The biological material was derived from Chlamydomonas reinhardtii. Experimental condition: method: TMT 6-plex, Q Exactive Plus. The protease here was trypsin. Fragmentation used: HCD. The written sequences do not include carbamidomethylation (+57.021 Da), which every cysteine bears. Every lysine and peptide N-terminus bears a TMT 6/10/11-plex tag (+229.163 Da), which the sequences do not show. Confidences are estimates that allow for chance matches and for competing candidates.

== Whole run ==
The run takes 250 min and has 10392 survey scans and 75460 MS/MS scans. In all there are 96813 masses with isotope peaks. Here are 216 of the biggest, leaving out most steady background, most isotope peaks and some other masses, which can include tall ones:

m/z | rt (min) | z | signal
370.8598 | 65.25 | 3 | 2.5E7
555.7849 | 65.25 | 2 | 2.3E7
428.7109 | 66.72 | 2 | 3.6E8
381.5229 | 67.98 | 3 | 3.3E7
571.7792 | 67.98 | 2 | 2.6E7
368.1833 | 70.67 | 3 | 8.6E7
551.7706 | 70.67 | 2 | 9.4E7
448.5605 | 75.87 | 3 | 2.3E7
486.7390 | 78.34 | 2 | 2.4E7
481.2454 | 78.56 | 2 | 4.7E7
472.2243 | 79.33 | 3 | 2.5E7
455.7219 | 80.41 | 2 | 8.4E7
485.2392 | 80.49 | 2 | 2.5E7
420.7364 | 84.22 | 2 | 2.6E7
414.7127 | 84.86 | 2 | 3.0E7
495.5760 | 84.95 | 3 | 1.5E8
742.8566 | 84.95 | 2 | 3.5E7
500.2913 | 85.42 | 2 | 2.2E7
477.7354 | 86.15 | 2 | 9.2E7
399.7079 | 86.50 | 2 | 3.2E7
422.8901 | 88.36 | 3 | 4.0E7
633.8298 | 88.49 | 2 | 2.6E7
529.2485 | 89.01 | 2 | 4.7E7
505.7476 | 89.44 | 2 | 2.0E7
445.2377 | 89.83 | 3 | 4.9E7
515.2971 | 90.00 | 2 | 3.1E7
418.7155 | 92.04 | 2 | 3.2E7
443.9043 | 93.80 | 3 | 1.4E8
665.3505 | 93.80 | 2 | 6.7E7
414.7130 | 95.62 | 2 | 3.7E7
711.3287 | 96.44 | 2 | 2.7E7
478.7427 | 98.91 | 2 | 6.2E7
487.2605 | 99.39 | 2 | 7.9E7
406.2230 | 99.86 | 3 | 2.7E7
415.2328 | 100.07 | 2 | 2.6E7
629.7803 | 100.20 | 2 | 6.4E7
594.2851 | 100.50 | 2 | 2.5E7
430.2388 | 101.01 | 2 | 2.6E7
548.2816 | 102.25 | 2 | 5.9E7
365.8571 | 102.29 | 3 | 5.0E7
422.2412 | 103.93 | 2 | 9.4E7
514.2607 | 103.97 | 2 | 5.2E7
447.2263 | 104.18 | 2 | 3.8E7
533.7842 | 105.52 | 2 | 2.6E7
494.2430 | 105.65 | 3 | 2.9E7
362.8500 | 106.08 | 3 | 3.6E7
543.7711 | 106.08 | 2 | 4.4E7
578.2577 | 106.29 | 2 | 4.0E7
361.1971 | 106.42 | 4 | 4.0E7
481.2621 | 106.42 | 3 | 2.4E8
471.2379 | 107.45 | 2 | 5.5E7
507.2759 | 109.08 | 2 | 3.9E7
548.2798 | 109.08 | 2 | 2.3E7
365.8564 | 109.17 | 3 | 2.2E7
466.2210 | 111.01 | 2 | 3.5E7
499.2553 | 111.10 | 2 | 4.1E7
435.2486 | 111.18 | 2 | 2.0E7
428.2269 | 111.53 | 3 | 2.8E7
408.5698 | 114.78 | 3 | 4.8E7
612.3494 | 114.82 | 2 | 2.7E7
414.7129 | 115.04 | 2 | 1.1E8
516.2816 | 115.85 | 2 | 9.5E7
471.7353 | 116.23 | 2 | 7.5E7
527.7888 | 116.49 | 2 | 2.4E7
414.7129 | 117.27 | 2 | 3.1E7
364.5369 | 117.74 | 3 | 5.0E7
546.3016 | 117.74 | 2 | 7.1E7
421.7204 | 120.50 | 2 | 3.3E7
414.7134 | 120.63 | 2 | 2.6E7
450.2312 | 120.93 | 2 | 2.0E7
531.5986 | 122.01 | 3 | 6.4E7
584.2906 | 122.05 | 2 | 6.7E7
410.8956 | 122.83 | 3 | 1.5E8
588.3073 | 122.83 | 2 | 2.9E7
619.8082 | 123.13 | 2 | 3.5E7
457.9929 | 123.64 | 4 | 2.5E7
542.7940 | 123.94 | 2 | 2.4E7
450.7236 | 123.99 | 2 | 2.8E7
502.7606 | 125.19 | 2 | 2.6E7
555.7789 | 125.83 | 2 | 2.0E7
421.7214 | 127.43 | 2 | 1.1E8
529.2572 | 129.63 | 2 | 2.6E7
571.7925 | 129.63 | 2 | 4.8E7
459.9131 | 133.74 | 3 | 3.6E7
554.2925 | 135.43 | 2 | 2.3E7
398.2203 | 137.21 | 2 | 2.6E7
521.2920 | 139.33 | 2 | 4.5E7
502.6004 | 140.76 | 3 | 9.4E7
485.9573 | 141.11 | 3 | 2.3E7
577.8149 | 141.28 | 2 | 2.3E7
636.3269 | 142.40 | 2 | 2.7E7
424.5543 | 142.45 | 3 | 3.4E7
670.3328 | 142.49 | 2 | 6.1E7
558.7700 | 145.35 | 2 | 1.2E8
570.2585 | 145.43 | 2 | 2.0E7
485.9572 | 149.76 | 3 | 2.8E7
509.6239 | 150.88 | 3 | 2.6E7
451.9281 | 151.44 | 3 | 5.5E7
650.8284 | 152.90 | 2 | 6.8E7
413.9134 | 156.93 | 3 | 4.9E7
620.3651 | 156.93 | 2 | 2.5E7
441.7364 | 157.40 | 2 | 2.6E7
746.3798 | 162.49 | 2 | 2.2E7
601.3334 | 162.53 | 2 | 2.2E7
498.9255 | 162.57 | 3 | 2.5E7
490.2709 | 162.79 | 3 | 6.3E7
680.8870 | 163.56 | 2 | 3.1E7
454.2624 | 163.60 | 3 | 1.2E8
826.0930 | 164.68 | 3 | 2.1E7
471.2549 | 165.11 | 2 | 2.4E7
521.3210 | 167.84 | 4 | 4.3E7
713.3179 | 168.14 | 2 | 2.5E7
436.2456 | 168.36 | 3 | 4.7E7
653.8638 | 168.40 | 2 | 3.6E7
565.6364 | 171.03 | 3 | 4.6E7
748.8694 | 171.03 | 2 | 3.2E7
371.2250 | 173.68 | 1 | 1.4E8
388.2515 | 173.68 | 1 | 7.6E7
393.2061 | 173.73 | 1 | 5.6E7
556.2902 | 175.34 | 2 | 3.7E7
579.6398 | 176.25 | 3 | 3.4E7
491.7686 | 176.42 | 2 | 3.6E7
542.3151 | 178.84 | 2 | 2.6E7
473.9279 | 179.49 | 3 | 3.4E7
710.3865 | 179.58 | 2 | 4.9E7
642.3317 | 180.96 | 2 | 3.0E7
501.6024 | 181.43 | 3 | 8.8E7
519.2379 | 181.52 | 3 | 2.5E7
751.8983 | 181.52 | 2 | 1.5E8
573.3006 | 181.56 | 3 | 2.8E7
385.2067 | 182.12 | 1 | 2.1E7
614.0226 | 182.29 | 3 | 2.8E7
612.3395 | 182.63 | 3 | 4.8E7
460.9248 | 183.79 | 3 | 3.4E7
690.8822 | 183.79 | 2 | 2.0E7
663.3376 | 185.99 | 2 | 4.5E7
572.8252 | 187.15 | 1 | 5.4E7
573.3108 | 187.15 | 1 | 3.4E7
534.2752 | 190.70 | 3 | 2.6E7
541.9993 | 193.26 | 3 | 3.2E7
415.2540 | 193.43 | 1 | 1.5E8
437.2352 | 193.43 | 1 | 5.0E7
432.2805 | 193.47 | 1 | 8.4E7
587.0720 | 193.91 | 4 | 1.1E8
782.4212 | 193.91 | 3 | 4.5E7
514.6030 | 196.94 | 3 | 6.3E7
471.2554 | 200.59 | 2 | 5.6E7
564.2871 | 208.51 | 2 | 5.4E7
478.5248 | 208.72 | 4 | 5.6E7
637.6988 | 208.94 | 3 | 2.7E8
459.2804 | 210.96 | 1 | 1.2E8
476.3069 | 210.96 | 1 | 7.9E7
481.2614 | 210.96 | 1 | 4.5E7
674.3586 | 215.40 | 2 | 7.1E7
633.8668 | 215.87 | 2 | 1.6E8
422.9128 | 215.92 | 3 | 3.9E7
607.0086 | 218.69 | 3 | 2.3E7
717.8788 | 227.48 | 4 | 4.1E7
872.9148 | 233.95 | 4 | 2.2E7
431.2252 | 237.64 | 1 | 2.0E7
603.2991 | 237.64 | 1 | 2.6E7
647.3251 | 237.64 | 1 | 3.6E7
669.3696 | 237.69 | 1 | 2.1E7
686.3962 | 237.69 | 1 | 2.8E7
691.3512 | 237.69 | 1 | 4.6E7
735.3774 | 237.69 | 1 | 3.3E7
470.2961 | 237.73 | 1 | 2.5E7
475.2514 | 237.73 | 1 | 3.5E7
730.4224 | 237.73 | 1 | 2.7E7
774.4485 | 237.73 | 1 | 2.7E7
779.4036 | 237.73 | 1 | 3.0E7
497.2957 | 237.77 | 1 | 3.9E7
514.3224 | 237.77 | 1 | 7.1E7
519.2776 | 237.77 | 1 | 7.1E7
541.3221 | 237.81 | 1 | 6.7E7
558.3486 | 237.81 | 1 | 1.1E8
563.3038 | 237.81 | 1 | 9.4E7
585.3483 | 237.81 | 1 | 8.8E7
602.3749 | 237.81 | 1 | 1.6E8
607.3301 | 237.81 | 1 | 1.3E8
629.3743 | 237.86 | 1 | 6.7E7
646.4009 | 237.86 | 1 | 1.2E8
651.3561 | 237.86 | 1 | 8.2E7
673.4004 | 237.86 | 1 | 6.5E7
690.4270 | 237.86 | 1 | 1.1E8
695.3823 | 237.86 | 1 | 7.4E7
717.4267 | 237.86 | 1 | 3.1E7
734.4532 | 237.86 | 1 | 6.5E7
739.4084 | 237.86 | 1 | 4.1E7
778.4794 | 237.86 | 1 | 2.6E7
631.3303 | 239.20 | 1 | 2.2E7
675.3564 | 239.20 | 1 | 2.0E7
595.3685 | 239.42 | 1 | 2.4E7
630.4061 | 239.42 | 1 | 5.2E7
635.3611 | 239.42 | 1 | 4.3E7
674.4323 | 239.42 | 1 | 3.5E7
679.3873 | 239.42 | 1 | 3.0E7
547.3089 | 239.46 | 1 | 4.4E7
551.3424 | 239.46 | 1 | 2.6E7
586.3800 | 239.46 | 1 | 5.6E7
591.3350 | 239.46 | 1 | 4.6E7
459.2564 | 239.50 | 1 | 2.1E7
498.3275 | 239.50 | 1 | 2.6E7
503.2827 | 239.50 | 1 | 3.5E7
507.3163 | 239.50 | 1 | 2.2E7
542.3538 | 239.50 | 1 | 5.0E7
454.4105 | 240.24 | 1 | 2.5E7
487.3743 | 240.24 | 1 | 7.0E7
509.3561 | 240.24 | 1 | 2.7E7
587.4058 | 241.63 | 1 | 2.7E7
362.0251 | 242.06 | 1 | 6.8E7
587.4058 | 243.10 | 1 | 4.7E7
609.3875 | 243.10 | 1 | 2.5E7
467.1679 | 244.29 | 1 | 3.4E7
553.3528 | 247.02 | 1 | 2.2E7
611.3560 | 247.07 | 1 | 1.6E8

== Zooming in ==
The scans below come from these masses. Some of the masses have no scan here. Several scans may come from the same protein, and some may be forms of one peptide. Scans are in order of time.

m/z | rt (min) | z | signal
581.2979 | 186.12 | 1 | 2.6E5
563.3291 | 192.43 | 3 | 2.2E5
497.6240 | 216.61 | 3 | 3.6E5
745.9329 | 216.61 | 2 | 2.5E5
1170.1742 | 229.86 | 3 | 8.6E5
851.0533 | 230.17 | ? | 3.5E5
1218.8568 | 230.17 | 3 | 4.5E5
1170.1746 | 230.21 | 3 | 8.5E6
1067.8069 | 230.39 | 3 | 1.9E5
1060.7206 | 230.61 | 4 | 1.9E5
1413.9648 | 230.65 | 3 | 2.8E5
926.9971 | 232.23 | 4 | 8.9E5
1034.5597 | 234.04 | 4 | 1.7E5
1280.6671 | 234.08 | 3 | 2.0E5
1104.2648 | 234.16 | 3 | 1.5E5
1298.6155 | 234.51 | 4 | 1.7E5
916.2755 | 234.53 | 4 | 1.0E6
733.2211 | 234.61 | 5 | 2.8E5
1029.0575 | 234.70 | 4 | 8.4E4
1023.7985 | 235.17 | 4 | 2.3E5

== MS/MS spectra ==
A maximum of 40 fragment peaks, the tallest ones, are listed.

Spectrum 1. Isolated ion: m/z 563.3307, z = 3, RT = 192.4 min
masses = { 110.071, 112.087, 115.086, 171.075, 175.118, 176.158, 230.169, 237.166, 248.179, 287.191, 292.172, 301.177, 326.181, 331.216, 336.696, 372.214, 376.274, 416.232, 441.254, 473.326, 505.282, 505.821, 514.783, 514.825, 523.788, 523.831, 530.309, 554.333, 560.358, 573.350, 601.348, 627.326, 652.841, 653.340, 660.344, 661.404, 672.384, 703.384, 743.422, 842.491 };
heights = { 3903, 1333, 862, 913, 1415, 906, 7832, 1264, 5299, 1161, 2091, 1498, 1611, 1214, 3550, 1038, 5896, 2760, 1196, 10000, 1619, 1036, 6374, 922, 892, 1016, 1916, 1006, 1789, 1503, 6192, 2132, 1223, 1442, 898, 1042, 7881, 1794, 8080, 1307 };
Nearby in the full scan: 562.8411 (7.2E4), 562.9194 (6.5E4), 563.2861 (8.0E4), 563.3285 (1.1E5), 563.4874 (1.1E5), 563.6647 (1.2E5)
Top hit: GAATAAAVANTSPK
Match confidence: 99%
Protein: Uncharacterized protein (CHLRE_09g392867v5, A0A2K3DCH9)
Matched peaks: 230.169 tag ion; 237.166 y2++; 287.191 b1; 376.274 y1; 473.326 y2; 530.309 b4; 560.358 y3; 573.350 a5; 601.348 b5; 661.404 y4; 672.384 b6; 743.422 b7; 842.491 b8

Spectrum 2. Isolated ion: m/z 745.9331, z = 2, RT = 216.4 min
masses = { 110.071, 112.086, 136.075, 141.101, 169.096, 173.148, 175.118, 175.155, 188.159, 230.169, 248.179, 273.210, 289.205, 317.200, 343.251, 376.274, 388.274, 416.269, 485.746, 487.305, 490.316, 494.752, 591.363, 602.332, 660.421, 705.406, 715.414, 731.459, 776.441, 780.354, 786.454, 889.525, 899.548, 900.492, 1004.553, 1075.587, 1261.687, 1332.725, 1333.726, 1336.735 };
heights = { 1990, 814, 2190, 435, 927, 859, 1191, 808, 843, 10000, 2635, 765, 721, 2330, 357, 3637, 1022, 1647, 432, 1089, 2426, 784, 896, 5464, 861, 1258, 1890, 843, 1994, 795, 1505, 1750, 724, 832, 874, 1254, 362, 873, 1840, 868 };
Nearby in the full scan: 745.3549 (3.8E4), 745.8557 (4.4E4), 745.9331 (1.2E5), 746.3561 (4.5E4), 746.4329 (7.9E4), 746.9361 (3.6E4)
Top hit: SVADLANTNK
Match confidence: 99%
Protein: Uncharacterized protein (CHLRE_09g392867v5, A0A2K3DCH9)
Matched peaks: 230.169 tag ion; 289.205 a1; 317.200 b1; 376.274 y1; 388.274 a2; 416.269 b2; 487.305 b3; 490.316 y2; 591.363 y3; 602.332 b4; 705.406 y4; 715.414 b5; 776.441 y5; 786.454 b6; 889.525 y6; 900.492 b7; 1004.553 y7; 1075.587 y8

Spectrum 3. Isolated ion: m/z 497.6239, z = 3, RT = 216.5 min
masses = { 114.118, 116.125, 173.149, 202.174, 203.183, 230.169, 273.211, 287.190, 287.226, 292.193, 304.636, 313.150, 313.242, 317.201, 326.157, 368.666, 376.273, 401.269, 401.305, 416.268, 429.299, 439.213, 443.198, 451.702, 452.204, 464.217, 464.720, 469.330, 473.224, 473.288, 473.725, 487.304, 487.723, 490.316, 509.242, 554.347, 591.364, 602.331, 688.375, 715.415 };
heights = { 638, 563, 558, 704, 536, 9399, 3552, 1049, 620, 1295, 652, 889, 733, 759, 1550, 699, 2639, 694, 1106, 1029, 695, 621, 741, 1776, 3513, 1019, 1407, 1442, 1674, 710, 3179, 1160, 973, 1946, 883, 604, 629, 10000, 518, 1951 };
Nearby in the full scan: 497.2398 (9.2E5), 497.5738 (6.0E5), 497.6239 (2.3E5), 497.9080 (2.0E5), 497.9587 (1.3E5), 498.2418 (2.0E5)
Same neutral mass as scan 2, in a different charge state and at about the same time. Recurring here: scan 2's b1, b2, b3, b4, b5, y1, y2 and y3.
Top hit: SVADLANTNK
Match confidence: 99%
Protein: Uncharacterized protein (CHLRE_09g392867v5, A0A2K3DCH9)
Matched peaks: 230.169 tag ion; 317.201 b1; 376.273 y1; 416.268 b2; 473.288 y2-NH3; 487.304 b3; 490.316 y2; 591.364 y3; 602.331 b4; 688.375 y4-NH3; 715.415 b5

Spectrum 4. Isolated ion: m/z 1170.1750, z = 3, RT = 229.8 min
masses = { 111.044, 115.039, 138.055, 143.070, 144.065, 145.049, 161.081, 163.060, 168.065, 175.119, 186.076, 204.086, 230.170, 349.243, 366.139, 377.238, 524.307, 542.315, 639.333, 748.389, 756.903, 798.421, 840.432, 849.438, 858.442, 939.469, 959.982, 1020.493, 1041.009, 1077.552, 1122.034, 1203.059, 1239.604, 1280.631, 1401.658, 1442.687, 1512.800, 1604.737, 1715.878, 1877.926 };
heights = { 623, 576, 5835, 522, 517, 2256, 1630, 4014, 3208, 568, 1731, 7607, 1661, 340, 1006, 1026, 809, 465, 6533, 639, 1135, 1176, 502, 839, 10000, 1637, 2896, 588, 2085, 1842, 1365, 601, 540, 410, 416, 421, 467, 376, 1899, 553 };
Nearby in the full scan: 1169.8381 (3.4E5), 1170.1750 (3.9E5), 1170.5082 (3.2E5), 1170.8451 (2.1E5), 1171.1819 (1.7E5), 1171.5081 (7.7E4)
Top hit: FFDGLNTSVAGR carrying about 1996 Da of N-glycan of unsettled composition
Match confidence: 90%
Protein: Uncharacterized protein (CHLRE_09g392867v5, A0A2K3DCH9)
Matched peaks: 138.055 ox HexNAc fragment; 144.065 ox HexNAc fragment; 168.065 ox HexNAc-2H2O; 175.119 y1; 186.076 ox HexNAc-H2O; 204.086 ox HexNAc; 230.170 tag ion; 349.243 a1; 366.139 ox HexHexNAc; 377.238 b1; 524.307 b2; 639.333 b3; 756.903 Y0++; 858.442 Y1++; 959.982 Y2++; 1041.009 Y3++; 1122.034 Y4++; 1203.059 Y5++; 1512.800 Y0; 1715.878 Y1

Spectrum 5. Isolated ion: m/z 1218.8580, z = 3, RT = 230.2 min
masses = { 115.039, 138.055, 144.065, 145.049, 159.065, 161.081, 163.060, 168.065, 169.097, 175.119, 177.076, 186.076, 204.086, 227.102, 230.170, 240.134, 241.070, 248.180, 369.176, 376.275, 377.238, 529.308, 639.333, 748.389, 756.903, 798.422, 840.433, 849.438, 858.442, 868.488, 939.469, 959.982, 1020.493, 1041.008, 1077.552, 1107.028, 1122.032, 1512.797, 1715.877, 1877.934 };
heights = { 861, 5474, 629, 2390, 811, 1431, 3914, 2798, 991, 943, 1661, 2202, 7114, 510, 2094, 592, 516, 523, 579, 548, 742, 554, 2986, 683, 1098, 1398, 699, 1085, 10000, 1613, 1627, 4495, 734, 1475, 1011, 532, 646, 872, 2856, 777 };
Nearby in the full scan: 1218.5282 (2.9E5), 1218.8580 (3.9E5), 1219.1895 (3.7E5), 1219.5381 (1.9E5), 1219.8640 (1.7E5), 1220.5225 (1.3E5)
Top hit: FFDGLNTSVAGR with an N-glycan of about 2142 Da, composition not settled
Match confidence: 90%
Protein: Uncharacterized protein (CHLRE_09g392867v5, A0A2K3DCH9)
Matched peaks: 138.055 ox HexNAc fragment; 144.065 ox HexNAc fragment; 168.065 ox HexNAc-2H2O; 175.119 y1; 186.076 ox HexNAc-H2O; 204.086 ox HexNAc; 230.170 tag ion; 377.238 b1; 639.333 b3; 756.903 Y0++; 858.442 Y1++; 959.982 Y2++; 1041.008 Y3++; 1122.032 Y4++; 1512.797 Y0; 1715.877 Y1

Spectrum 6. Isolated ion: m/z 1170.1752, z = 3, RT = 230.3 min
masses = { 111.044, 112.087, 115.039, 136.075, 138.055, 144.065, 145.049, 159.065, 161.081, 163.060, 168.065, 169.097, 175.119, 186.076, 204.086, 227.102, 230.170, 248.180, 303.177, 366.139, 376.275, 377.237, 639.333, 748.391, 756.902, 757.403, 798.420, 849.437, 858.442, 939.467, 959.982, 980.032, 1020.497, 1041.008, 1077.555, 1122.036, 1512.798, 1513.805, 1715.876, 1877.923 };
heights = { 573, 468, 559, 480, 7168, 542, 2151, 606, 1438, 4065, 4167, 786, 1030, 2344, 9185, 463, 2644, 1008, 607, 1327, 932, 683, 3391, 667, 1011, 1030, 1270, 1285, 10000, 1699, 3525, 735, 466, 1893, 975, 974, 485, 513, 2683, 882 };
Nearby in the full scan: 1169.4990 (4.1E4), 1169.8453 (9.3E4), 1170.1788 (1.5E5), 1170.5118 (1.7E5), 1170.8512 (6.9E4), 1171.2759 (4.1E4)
Top hit: FFDGLNTSVAGR plus an N-glycan near 1996 Da; its composition is open
Match confidence: 90%
Protein: Uncharacterized protein (CHLRE_09g392867v5, A0A2K3DCH9)
Matched peaks: 112.087 imm(R-NH3); 138.055 ox HexNAc fragment; 144.065 ox HexNAc fragment; 168.065 ox HexNAc-2H2O; 175.119 y1; 186.076 ox HexNAc-H2O; 204.086 ox HexNAc; 230.170 tag ion; 303.177 y3; 366.139 ox HexHexNAc; 377.237 b1; 639.333 b3; 756.902 Y0++; 757.403 Y0++ iso1; 858.442 Y1++; 959.982 Y2++; 1041.008 Y3++; 1122.036 Y4++; 1512.798 Y0; 1513.805 Y0 iso1; 1715.876 Y1

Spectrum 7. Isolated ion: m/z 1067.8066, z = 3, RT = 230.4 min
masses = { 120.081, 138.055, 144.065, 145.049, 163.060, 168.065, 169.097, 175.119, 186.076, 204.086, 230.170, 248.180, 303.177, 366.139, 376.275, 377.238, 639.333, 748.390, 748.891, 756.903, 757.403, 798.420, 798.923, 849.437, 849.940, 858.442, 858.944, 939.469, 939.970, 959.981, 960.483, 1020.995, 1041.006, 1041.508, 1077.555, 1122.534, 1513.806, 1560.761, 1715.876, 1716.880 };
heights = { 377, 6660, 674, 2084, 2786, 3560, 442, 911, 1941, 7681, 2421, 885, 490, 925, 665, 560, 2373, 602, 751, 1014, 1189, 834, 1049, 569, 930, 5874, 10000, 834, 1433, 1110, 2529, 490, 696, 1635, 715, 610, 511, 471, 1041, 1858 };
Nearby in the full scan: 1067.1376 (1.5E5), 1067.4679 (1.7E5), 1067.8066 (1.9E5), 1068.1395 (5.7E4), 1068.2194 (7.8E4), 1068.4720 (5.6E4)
Top hit: FFDGLN[Glycan:HexNAc2Hex7Fuc1]TSVAGR with an M+2 precursor
Match confidence: 90%
Protein: Uncharacterized protein (CHLRE_09g392867v5, A0A2K3DCH9)
Matched peaks: 120.081 imm(F); 138.055 ox HexNAc fragment; 144.065 ox HexNAc fragment; 168.065 ox HexNAc-2H2O; 175.119 y1; 186.076 ox HexNAc-H2O; 204.086 ox HexNAc; 230.170 tag ion; 303.177 y3; 366.139 ox HexHexNAc; 377.238 b1; 639.333 b3; 756.903 Y0++; 757.403 Y0++ iso1; 858.442 Y1++; 858.944 Y1++ iso1; 959.981 Y2++; 960.483 Y2++ iso1; 1041.006 Y3++; 1041.508 Y3++ iso1; 1715.876 Y1; 1716.880 Y1 iso1

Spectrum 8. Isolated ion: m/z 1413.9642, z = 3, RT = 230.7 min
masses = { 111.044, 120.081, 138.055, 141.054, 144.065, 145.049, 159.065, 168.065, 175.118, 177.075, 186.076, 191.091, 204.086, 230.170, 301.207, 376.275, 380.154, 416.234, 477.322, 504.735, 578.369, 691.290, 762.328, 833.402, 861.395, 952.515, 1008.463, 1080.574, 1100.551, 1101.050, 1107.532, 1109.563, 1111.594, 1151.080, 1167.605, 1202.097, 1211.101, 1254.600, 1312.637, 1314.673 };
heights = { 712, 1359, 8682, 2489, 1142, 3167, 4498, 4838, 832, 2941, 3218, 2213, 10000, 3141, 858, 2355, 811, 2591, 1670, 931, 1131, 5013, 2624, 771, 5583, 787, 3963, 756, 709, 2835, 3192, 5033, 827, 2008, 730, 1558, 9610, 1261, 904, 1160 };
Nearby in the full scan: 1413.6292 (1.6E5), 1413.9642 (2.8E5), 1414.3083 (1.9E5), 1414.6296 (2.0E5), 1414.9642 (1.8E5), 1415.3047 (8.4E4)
Top hit: ADCDAVFVFSGAGNTTK plus an N-glycan near 2020 Da; its composition is open, taking the precursor as the M+2 isotope peak
Match confidence: 90%
Protein: Uncharacterized protein (CHLRE_09g392867v5, A0A2K3DCH9)
Matched peaks: 120.081 imm(F); 138.055 ox HexNAc fragment; 144.065 ox HexNAc fragment; 168.065 ox HexNAc-2H2O; 186.076 ox HexNAc-H2O; 204.086 ox HexNAc; 230.170 tag ion; 301.207 b1; 376.275 y1; 416.234 b2; 477.322 y2; 578.369 y3; 691.290 b4; 762.328 b5; 833.402 a6; 861.395 b6; 1008.463 b7; 1107.532 b8; 1109.563 Y0++; 1111.594 y9; 1211.101 Y1++; 1254.600 b9; 1312.637 Y2++

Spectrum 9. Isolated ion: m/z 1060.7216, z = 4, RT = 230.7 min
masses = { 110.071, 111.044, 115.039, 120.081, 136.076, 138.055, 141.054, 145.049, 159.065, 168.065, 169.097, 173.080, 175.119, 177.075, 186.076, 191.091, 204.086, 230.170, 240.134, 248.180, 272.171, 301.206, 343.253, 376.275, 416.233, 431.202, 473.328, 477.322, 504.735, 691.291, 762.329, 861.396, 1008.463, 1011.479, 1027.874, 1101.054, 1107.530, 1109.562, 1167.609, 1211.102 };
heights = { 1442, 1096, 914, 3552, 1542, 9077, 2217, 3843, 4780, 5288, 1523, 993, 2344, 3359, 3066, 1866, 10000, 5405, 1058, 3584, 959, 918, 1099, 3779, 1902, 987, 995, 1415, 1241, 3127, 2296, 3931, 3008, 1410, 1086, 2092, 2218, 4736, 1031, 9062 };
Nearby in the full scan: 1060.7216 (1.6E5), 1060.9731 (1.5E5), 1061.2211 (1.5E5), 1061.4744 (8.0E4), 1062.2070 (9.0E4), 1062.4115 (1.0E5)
Top hit: ADCDAVFVFSGAGNTTK plus an N-glycan near 2020 Da; its composition is open, taking the precursor as the M+2 isotope peak
Match confidence: 90%
Protein: Uncharacterized protein (CHLRE_09g392867v5, A0A2K3DCH9)
Matched peaks: 120.081 imm(F); 138.055 ox HexNAc fragment; 168.065 ox HexNAc-2H2O; 186.076 ox HexNAc-H2O; 204.086 ox HexNAc; 230.170 tag ion; 301.206 b1; 376.275 y1; 416.233 b2; 477.322 y2; 691.291 b4; 762.329 b5; 861.396 b6; 1008.463 b7; 1107.530 b8; 1109.562 Y0++; 1211.102 Y1++

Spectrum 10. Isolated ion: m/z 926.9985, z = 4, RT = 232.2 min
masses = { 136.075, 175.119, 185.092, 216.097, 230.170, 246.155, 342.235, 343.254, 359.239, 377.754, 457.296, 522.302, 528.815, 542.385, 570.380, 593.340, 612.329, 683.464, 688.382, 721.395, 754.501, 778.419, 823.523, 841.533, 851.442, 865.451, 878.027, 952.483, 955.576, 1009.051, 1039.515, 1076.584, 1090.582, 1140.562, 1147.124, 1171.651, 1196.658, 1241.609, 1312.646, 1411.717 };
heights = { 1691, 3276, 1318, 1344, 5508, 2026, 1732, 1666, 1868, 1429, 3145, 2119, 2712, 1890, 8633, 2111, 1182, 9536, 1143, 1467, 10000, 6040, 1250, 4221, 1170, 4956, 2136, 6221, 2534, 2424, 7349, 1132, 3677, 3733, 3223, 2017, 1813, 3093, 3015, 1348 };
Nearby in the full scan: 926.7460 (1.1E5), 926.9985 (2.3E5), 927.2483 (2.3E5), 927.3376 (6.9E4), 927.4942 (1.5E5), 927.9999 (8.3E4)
Top hit: INILASNTDSANTDKYLVATTSSSGQAYIAR with an M+1 precursor
Match confidence: 99%
Protein: Uncharacterized protein (CHLRE_09g392867v5, A0A2K3DCH9)
Matched peaks: 136.075 imm(Y); 175.119 y1; 216.097 int(NT); 230.170 tag ion; 246.155 y2; 343.254 b1; 359.239 y3; 457.296 b2; 522.302 y4; 542.385 a3; 570.380 b3; 593.340 y5; 683.464 b4; 688.382 int(NTDK); 721.395 y6; 754.501 b5; 778.419 y7; 823.523 b6-H2O; 841.533 b6; 865.451 y8; 952.483 y9; 955.576 b7; 1009.051 b15++; 1039.515 y10; 1090.582 b16++; 1140.562 y11; 1147.124 b17++; 1171.651 b9; 1196.658 b18++; 1241.609 y12; 1312.646 y13; 1411.717 y14

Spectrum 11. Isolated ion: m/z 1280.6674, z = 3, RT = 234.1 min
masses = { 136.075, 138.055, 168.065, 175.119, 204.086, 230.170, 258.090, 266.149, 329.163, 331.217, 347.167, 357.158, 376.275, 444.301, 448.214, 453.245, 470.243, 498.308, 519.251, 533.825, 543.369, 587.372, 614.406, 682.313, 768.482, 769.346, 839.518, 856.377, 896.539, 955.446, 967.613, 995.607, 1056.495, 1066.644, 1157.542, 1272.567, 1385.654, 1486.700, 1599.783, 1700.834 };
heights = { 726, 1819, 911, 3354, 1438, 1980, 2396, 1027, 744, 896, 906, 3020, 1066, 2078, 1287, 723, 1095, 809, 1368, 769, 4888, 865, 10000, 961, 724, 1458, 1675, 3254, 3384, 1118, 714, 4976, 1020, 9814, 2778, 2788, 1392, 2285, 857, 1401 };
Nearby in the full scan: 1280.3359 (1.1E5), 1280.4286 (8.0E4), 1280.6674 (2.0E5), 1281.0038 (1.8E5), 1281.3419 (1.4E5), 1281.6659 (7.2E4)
Top hit: TLVAPGAGVAPCVLSGSGTTITLTLDTTVSSYATGDR with an M+1 precursor
Match confidence: 99%
Protein: Uncharacterized protein (CHLRE_09g392867v5, A0A2K3DCH9)
Matched peaks: 136.075 imm(Y); 175.119 y1; 230.170 tag ion; 258.090 int(PC); 331.217 b1; 347.167 y3; 357.158 int(PCV); 444.301 b2; 448.214 y4; 453.245 int(PGAGVA); 470.243 int(PCVL); 519.251 y5; 543.369 b3; 614.406 b4; 682.313 y6; 768.482 b6; 769.346 y7; 839.518 b7; 856.377 y8; 896.539 b8; 955.446 y9; 967.613 a9; 995.607 b9; 1056.495 y10; 1066.644 b10; 1157.542 y11; 1272.567 y12; 1385.654 y13; 1486.700 y14; 1599.783 y15; 1700.834 y16

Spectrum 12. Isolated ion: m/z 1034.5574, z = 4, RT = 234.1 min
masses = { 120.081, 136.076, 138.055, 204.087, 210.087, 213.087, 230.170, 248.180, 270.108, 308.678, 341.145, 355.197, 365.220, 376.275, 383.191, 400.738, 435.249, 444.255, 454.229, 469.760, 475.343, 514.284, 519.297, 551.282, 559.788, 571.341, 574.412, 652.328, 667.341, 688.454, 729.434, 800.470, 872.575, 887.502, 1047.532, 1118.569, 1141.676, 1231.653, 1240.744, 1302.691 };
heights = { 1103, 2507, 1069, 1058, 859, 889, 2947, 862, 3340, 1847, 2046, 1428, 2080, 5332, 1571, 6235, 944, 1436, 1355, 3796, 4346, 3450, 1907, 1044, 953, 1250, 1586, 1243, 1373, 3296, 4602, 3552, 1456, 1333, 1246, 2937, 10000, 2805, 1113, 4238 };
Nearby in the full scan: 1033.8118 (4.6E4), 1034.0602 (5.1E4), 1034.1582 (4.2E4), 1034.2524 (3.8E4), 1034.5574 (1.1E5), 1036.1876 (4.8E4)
Top hit: TTSPIASCALAPDGLSVTITLSSADAYVPGDAINVVK with an M+2 precursor
Match confidence: 90%
Protein: Uncharacterized protein (CHLRE_09g392867v5, A0A2K3DCH9)
Matched peaks: 136.076 imm(Y); 213.087 int(PD); 230.170 tag ion; 270.108 int(PDG); 341.145 int(APDG); 376.275 y1; 383.191 int(PDGL); 454.229 int(PGDAI); 475.343 y2; 519.297 b3; 571.341 y9++; 574.412 y3; 688.454 y4; 729.434 b5; 800.470 b6; 872.575 y6; 887.502 b7; 1047.532 b8; 1118.569 b9; 1141.676 y9; 1231.653 b10; 1240.744 y10; 1302.691 b11

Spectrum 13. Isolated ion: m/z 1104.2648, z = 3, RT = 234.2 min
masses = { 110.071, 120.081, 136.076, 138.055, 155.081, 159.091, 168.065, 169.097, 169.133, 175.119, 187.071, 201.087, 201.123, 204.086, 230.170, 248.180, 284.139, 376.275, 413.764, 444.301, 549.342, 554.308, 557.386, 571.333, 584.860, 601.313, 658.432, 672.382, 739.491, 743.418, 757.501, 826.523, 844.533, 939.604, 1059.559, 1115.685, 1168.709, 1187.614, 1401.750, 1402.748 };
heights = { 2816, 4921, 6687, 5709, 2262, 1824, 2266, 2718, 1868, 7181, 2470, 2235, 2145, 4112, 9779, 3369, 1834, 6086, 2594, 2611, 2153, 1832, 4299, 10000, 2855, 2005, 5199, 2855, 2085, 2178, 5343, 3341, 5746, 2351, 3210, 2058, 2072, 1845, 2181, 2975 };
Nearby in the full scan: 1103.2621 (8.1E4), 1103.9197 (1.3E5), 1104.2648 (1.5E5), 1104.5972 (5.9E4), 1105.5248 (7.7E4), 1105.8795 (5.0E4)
Top hit: TLLTVSLGTAYADGDTVTLQSTQATPWLR with an M+2 precursor
Match confidence: 90%
Protein: Uncharacterized protein (CHLRE_09g392867v5, A0A2K3DCH9)
Matched peaks: 136.076 imm(Y); 159.091 imm(W); 175.119 y1; 187.071 int(AD); 201.123 int(TV); 230.170 tag ion; 284.139 int(PW); 444.301 b2; 554.308 y4-NH3; 557.386 b3; 571.333 y4; 658.432 b4; 672.382 y5; 739.491 b5-H2O; 743.418 y6; 757.501 b5; 826.523 b6-H2O; 844.533 b6; 939.604 b7-H2O; 1059.559 y9; 1115.685 b9; 1168.709 b10-H2O; 1187.614 y10; 1401.750 y12; 1402.748 y12 iso1

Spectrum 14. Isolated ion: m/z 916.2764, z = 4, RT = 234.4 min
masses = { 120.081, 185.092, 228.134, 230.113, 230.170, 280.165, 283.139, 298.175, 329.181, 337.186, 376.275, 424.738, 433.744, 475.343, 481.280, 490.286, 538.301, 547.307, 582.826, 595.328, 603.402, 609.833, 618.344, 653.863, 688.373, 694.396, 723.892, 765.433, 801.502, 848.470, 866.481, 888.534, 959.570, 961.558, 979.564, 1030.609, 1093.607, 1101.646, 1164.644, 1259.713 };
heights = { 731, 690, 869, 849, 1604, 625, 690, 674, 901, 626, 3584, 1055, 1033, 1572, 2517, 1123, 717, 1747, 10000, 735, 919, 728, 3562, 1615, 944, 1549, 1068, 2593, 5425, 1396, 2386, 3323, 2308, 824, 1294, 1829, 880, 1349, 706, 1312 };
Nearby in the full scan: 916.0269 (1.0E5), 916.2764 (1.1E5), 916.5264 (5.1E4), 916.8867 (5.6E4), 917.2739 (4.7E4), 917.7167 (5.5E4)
Top hit: YTTVATLNAAASAAVVTIGPSIVSAAAASPTQVK with an M+2 precursor
Match confidence: 90%
Protein: Uncharacterized protein (CHLRE_09g392867v5, A0A2K3DCH9)
Matched peaks: 185.092 int(PS); 228.134 int(LN); 230.113 int(TQ); 230.170 tag ion; 280.165 int(PSI-H2O); 298.175 int(PSI); 329.181 int(TLN); 376.275 y1; 475.343 y2; 595.328 b3; 603.402 y3; 694.396 b4; 765.433 b5; 801.502 y5; 848.470 b6-H2O; 866.481 b6; 888.534 y6; 959.570 y7; 961.558 b7-H2O; 979.564 b7; 1030.609 y8; 1093.607 b8; 1101.646 y9; 1164.644 b9; 1259.713 y11

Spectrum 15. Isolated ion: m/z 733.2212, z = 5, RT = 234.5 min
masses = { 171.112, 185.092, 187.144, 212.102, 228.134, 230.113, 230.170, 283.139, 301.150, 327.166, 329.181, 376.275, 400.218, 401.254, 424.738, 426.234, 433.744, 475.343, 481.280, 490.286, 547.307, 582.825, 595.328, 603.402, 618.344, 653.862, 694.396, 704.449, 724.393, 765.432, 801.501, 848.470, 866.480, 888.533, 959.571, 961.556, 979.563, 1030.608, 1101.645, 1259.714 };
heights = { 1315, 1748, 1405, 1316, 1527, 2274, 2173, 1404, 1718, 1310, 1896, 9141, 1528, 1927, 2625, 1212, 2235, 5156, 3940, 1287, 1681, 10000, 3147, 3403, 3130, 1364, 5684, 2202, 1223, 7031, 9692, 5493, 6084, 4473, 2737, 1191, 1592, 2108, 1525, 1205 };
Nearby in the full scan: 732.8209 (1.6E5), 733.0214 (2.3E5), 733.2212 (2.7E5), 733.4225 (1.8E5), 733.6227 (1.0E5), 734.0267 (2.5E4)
Top hit: YTTVATLNAAASAAVVTIGPSIVSAAAASPTQVK with an M+2 precursor
Match confidence: 90%
Protein: Uncharacterized protein (CHLRE_09g392867v5, A0A2K3DCH9)
Matched peaks: 171.112 int(VA); 185.092 int(PS); 212.102 int(TQ-H2O); 228.134 int(LN); 230.113 int(TQ); 230.170 tag ion; 301.150 int(AAAS); 327.166 int(PTQ); 329.181 int(TLN); 376.275 y1; 400.218 int(ATLN); 401.254 y5++; 426.234 int(PTQV); 475.343 y2; 595.328 b3; 603.402 y3; 694.396 b4; 704.449 y4; 765.432 b5; 801.501 y5; 848.470 b6-H2O; 866.480 b6; 888.533 y6; 959.571 y7; 961.556 b7-H2O; 979.563 b7; 1030.608 y8; 1101.645 y9; 1259.714 y11

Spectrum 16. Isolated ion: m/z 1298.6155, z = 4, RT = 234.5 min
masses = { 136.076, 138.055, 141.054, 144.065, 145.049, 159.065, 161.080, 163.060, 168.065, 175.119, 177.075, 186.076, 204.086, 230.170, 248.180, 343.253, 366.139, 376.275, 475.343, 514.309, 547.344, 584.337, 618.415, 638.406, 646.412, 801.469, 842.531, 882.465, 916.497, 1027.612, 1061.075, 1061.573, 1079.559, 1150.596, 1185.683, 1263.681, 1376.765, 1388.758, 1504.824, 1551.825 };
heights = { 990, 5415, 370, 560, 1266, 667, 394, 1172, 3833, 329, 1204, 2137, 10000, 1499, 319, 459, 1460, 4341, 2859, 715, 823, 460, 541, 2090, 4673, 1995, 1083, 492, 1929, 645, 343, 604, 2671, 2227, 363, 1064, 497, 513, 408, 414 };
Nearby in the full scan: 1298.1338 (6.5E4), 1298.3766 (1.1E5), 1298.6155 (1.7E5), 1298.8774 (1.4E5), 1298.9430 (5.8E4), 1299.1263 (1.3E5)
Top hit: not identified

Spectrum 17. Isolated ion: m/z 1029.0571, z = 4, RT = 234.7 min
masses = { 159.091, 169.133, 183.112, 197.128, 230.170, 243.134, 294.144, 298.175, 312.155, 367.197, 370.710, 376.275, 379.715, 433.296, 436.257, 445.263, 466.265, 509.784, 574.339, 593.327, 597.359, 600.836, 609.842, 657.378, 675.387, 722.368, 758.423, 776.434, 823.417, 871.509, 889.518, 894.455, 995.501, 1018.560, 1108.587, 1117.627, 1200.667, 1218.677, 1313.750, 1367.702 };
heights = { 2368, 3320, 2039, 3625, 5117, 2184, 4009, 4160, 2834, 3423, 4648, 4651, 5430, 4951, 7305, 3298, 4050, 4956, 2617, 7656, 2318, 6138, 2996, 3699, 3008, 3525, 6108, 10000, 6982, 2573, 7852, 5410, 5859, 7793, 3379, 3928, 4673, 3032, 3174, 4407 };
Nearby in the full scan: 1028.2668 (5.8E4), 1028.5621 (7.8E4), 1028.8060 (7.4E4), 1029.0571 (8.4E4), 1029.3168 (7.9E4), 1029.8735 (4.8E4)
Top hit: ATTATTIEVTLPVTSVIWSTSGGAAVSTALTATECGK with an M+2 precursor
Match confidence: 90%
Protein: Uncharacterized protein (CHLRE_09g392867v5, A0A2K3DCH9)
Matched peaks: 159.091 imm(W); 169.133 int(PV-CO); 197.128 int(PV); 230.170 tag ion; 243.134 int(IE); 298.175 int(PVT); 376.275 y1; 433.296 y2; 574.339 b4; 593.327 y3; 597.359 int(PVTSVI); 657.378 b5-H2O; 675.387 b5; 722.368 y4; 758.423 b6-H2O; 776.434 b6; 823.417 y5; 871.509 b7-H2O; 889.518 b7; 894.455 y6; 995.501 y7; 1018.560 b8; 1108.587 y8; 1117.627 b9; 1200.667 b10-H2O; 1218.677 b10; 1313.750 b11-H2O; 1367.702 y11

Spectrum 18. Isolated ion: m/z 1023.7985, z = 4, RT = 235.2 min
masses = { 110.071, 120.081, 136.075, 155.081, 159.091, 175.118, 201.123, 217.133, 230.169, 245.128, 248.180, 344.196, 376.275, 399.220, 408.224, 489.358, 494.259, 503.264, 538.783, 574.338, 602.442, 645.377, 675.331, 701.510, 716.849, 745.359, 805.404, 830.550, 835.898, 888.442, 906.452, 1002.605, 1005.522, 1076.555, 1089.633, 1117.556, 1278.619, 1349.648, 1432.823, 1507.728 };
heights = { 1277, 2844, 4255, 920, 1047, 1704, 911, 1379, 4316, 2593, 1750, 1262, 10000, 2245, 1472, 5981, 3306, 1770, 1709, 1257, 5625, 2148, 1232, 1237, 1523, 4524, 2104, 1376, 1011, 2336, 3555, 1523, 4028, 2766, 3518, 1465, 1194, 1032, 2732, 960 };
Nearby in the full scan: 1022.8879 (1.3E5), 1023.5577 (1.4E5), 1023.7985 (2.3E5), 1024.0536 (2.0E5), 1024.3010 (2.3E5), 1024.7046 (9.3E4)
Top hit: TVSGACTVASDATGYYLVVTLAAGTPFVSGDEVLIK with an M+1 precursor
Match confidence: 90%
Protein: Uncharacterized protein (CHLRE_09g392867v5, A0A2K3DCH9)
Matched peaks: 120.081 imm(F); 136.075 imm(Y); 201.123 int(TV); 217.133 int(PF-CO); 230.169 tag ion; 245.128 int(PF); 344.196 int(PFV); 376.275 y1; 489.358 y2; 574.338 b4; 602.442 y3; 645.377 b5; 701.510 y4; 805.404 b6; 830.550 y5; 888.442 b7-H2O; 906.452 b7; 1002.605 y7; 1005.522 b8; 1076.555 b9; 1089.633 y8; 1278.619 b11; 1349.648 b12; 1432.823 y11; 1507.728 b14

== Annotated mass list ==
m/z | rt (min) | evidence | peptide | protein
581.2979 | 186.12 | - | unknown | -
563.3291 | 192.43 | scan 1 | GAATAAAVANTSPK | Uncharacterized protein (A0A2K3DCH9)
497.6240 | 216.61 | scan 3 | SVADLANTNK | Uncharacterized protein (A0A2K3DCH9)
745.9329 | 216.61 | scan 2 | SVADLANTNK | Uncharacterized protein (A0A2K3DCH9)
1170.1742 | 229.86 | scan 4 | FFDGLNTSVAGR, glycosylated (about 1996 Da of glycan, composition uncertain) | Uncharacterized protein (A0A2K3DCH9)
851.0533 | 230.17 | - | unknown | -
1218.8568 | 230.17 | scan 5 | FFDGLNTSVAGR, glycosylated (about 2142 Da of glycan, composition uncertain) | Uncharacterized protein (A0A2K3DCH9)
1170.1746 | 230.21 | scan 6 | FFDGLNTSVAGR, glycosylated (about 1996 Da of glycan, composition uncertain) | Uncharacterized protein (A0A2K3DCH9)
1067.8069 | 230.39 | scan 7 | FFDGLN[Glycan:HexNAc2Hex7Fuc1]TSVAGR with an M+2 precursor | Uncharacterized protein (A0A2K3DCH9)
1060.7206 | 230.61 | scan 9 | ADCDAVFVFSGAGNTTK with an N-glycan of about 2020 Da, composition not settled, taking the precursor as the M+2 isotope peak | Uncharacterized protein (A0A2K3DCH9)
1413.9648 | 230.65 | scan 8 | ADCDAVFVFSGAGNTTK plus an N-glycan near 2020 Da; its composition is open, taking the precursor as the M+2 isotope peak | Uncharacterized protein (A0A2K3DCH9)
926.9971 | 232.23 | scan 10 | INILASNTDSANTDKYLVATTSSSGQAYIAR with an M+1 precursor | Uncharacterized protein (A0A2K3DCH9)
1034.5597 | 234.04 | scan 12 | TTSPIASCALAPDGLSVTITLSSADAYVPGDAINVVK with an M+2 precursor | Uncharacterized protein (A0A2K3DCH9)
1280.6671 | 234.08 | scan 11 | TLVAPGAGVAPCVLSGSGTTITLTLDTTVSSYATGDR with an M+1 precursor | Uncharacterized protein (A0A2K3DCH9)
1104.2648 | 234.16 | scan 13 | TLLTVSLGTAYADGDTVTLQSTQATPWLR with an M+2 precursor | Uncharacterized protein (A0A2K3DCH9)
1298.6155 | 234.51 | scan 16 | unknown | -
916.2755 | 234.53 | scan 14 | YTTVATLNAAASAAVVTIGPSIVSAAAASPTQVK with an M+2 precursor | Uncharacterized protein (A0A2K3DCH9)
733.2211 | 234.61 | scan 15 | YTTVATLNAAASAAVVTIGPSIVSAAAASPTQVK with an M+2 precursor | Uncharacterized protein (A0A2K3DCH9)
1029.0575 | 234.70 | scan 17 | ATTATTIEVTLPVTSVIWSTSGGAAVSTALTATECGK with an M+2 precursor | Uncharacterized protein (A0A2K3DCH9)
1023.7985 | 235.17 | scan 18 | TVSGACTVASDATGYYLVVTLAAGTPFVSGDEVLIK with an M+1 precursor | Uncharacterized protein (A0A2K3DCH9)

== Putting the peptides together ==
- Scans 1, 2, 3, 4, 5, 6, 7, 8, 9, 10, 11, 12, 13, 14, 15, 17 and 18: 11 peptides of Uncharacterized protein (CHLRE_09g392867v5, A0A2K3DCH9). These scans cover residues 2908-2944, 2957-3004, 3157-3185, 3211-3247, 3292-3322, 3377-3412, 3466-3519, 4084-4093 and 4151-4162 of its 4389 residues.